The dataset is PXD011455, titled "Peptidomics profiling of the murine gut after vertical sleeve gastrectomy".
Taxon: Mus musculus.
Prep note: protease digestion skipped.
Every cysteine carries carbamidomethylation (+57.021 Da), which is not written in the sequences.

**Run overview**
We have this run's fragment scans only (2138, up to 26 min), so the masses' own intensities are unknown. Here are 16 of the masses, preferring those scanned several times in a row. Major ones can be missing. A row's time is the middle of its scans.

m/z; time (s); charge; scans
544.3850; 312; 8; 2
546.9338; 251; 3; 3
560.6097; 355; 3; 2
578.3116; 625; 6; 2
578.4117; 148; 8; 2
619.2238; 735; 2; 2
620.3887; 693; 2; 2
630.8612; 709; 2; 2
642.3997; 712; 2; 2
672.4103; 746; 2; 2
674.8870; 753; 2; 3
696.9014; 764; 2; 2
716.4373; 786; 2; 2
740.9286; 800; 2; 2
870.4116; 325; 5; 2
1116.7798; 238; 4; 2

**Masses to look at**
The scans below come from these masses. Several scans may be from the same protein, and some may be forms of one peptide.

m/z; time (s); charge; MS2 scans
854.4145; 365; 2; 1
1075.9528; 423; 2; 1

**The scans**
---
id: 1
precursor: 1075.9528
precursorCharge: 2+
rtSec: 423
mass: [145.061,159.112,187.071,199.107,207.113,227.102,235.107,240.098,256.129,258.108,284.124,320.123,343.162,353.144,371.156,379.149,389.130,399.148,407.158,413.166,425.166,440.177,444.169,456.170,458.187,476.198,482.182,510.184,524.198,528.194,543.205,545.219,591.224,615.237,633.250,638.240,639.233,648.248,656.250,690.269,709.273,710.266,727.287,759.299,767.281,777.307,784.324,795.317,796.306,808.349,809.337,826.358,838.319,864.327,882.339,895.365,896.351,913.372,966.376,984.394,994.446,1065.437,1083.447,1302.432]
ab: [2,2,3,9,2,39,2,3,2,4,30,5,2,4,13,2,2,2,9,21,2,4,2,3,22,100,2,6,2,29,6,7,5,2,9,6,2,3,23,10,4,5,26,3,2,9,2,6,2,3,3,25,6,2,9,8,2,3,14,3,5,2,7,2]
Peptide matches:
* EQPGEEDQAVSVSFGDPEGSS 80%
* EQPGEDEQAVSVSFGDPEGSS 10%
The order of two neighbouring residues is in doubt.
Source protein: Alpha-defensin 9 (Defa9, P50707), if the peptide is right
Fragment ions for the leading candidate:
240.098: b2-H2O+
258.108: b2+
284.124: internal-PGE
320.123: internal-FGD
371.156: internal-PEGS
379.149: y4+
399.148: internal-GDPE
407.158: internal-SFGD
413.166: internal-PGEE
444.169: internal-EDQA
458.187: y5-H2O+
476.198: y5+
524.198: b5-NH3+
528.194: internal-PGEED
591.224: y6+
648.248: y7+
656.250: internal-PGEEDQ
767.281: b7-H2O+
777.307: y8-H2O+
795.317: y8+
864.327: y9-H2O+
882.339: y9+
966.376: b9-H2O+
984.394: b9+
1065.437: b10-H2O+
1083.447: b10+

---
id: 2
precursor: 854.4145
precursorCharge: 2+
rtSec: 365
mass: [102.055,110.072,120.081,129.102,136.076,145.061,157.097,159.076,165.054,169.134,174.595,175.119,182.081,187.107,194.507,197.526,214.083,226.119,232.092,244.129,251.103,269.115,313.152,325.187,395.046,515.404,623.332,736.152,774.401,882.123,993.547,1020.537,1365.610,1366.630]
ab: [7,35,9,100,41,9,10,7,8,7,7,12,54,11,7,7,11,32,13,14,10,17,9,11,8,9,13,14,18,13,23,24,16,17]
Peptide matches:
* GVSVSSTRFVTSSSGSY 90%
Source protein: Keratin, type I cytoskeletal 19 (Krt19, P19001) (or a close relative)
Fragment ions:
120.081: immonium F
129.102: a2+
136.076: immonium Y
145.061: internal-SG
157.097: b2+
182.081: y1+
187.107: internal-VS
214.083: internal-SSG-H2O
226.119: b3-H2O+
232.092: internal-SSG
244.129: b3+
251.103: y2-H2O+
269.115: y2+
325.187: b4-H2O+
774.401: b8+
1020.537: b10+
1365.610: y13+

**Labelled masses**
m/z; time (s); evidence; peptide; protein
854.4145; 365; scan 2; GVSVSSTRFVTSSSGSY; Krt19 (or a close relative)
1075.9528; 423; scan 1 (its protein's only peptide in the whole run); EQPGEEDQAVSVSFGDPEGSS (uncertain); Defa9, if the peptide is right (rests on one peptide)